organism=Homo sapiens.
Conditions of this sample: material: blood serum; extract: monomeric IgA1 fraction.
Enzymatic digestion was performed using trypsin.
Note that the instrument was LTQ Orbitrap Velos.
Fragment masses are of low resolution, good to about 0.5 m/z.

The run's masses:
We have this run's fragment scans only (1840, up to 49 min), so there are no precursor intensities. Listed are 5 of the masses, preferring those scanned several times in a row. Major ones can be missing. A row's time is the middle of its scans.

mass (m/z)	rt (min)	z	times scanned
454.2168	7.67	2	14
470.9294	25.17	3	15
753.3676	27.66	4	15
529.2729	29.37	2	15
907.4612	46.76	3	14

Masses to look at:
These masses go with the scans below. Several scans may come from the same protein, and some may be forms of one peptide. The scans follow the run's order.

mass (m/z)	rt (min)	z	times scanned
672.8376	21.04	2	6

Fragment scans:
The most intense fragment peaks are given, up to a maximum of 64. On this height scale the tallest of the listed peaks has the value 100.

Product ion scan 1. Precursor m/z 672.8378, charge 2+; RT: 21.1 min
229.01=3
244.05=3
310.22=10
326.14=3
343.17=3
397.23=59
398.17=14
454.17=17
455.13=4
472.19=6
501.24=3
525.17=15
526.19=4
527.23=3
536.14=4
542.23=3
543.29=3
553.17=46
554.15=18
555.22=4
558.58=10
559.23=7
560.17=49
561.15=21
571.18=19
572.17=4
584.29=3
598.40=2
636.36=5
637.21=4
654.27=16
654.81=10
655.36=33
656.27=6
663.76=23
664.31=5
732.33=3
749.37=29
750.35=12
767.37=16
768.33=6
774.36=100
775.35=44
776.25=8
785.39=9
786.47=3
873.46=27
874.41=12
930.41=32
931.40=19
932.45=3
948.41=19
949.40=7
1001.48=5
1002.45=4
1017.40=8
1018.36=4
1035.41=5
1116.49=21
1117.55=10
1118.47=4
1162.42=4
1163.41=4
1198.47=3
Sequences that fit:
  EVDQVTLYSYK, probability 99%
Protein: Inter-alpha-trypsin inhibitor heavy chain H2 (ITIH2, P19823)
Peak annotations: 774.36 y6, 397.23 y3, 560.17 y4, 553.17 b5-H2O, 775.35 y6+i, 930.41 b8-H2O, 873.46 y7, 663.76 precursor-H2O^2, 1116.49 y9, 561.15 y4+i, 571.18 b5, 948.41 b8, 554.15 b5-H2O+i, 454.17 b4-H2O, 767.37 b7-H2O, 654.27 b6-H2O, 398.17 y3+i, 874.41 y7+i, 1117.55 y9+i, 310.22 y2, 558.58 y9^2, 785.39 b7, 1017.40 b9-H2O, 949.40 b8+i, 472.19 b4, 1035.41 b9, 1001.48 y8, 572.17 b5+i, 1002.45 y8+i, 229.01 b2, 1198.47 b10, 542.23 y4-H2O, 501.24 y8^2, 786.47 b7+i, 326.14 b3-H2O

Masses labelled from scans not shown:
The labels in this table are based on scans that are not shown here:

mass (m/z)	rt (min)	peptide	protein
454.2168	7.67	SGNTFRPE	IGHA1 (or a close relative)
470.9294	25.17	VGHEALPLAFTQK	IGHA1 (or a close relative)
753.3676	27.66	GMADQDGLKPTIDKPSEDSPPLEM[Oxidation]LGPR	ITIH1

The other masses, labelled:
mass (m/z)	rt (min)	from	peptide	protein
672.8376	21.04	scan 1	EVDQVTLYSYK	ITIH2
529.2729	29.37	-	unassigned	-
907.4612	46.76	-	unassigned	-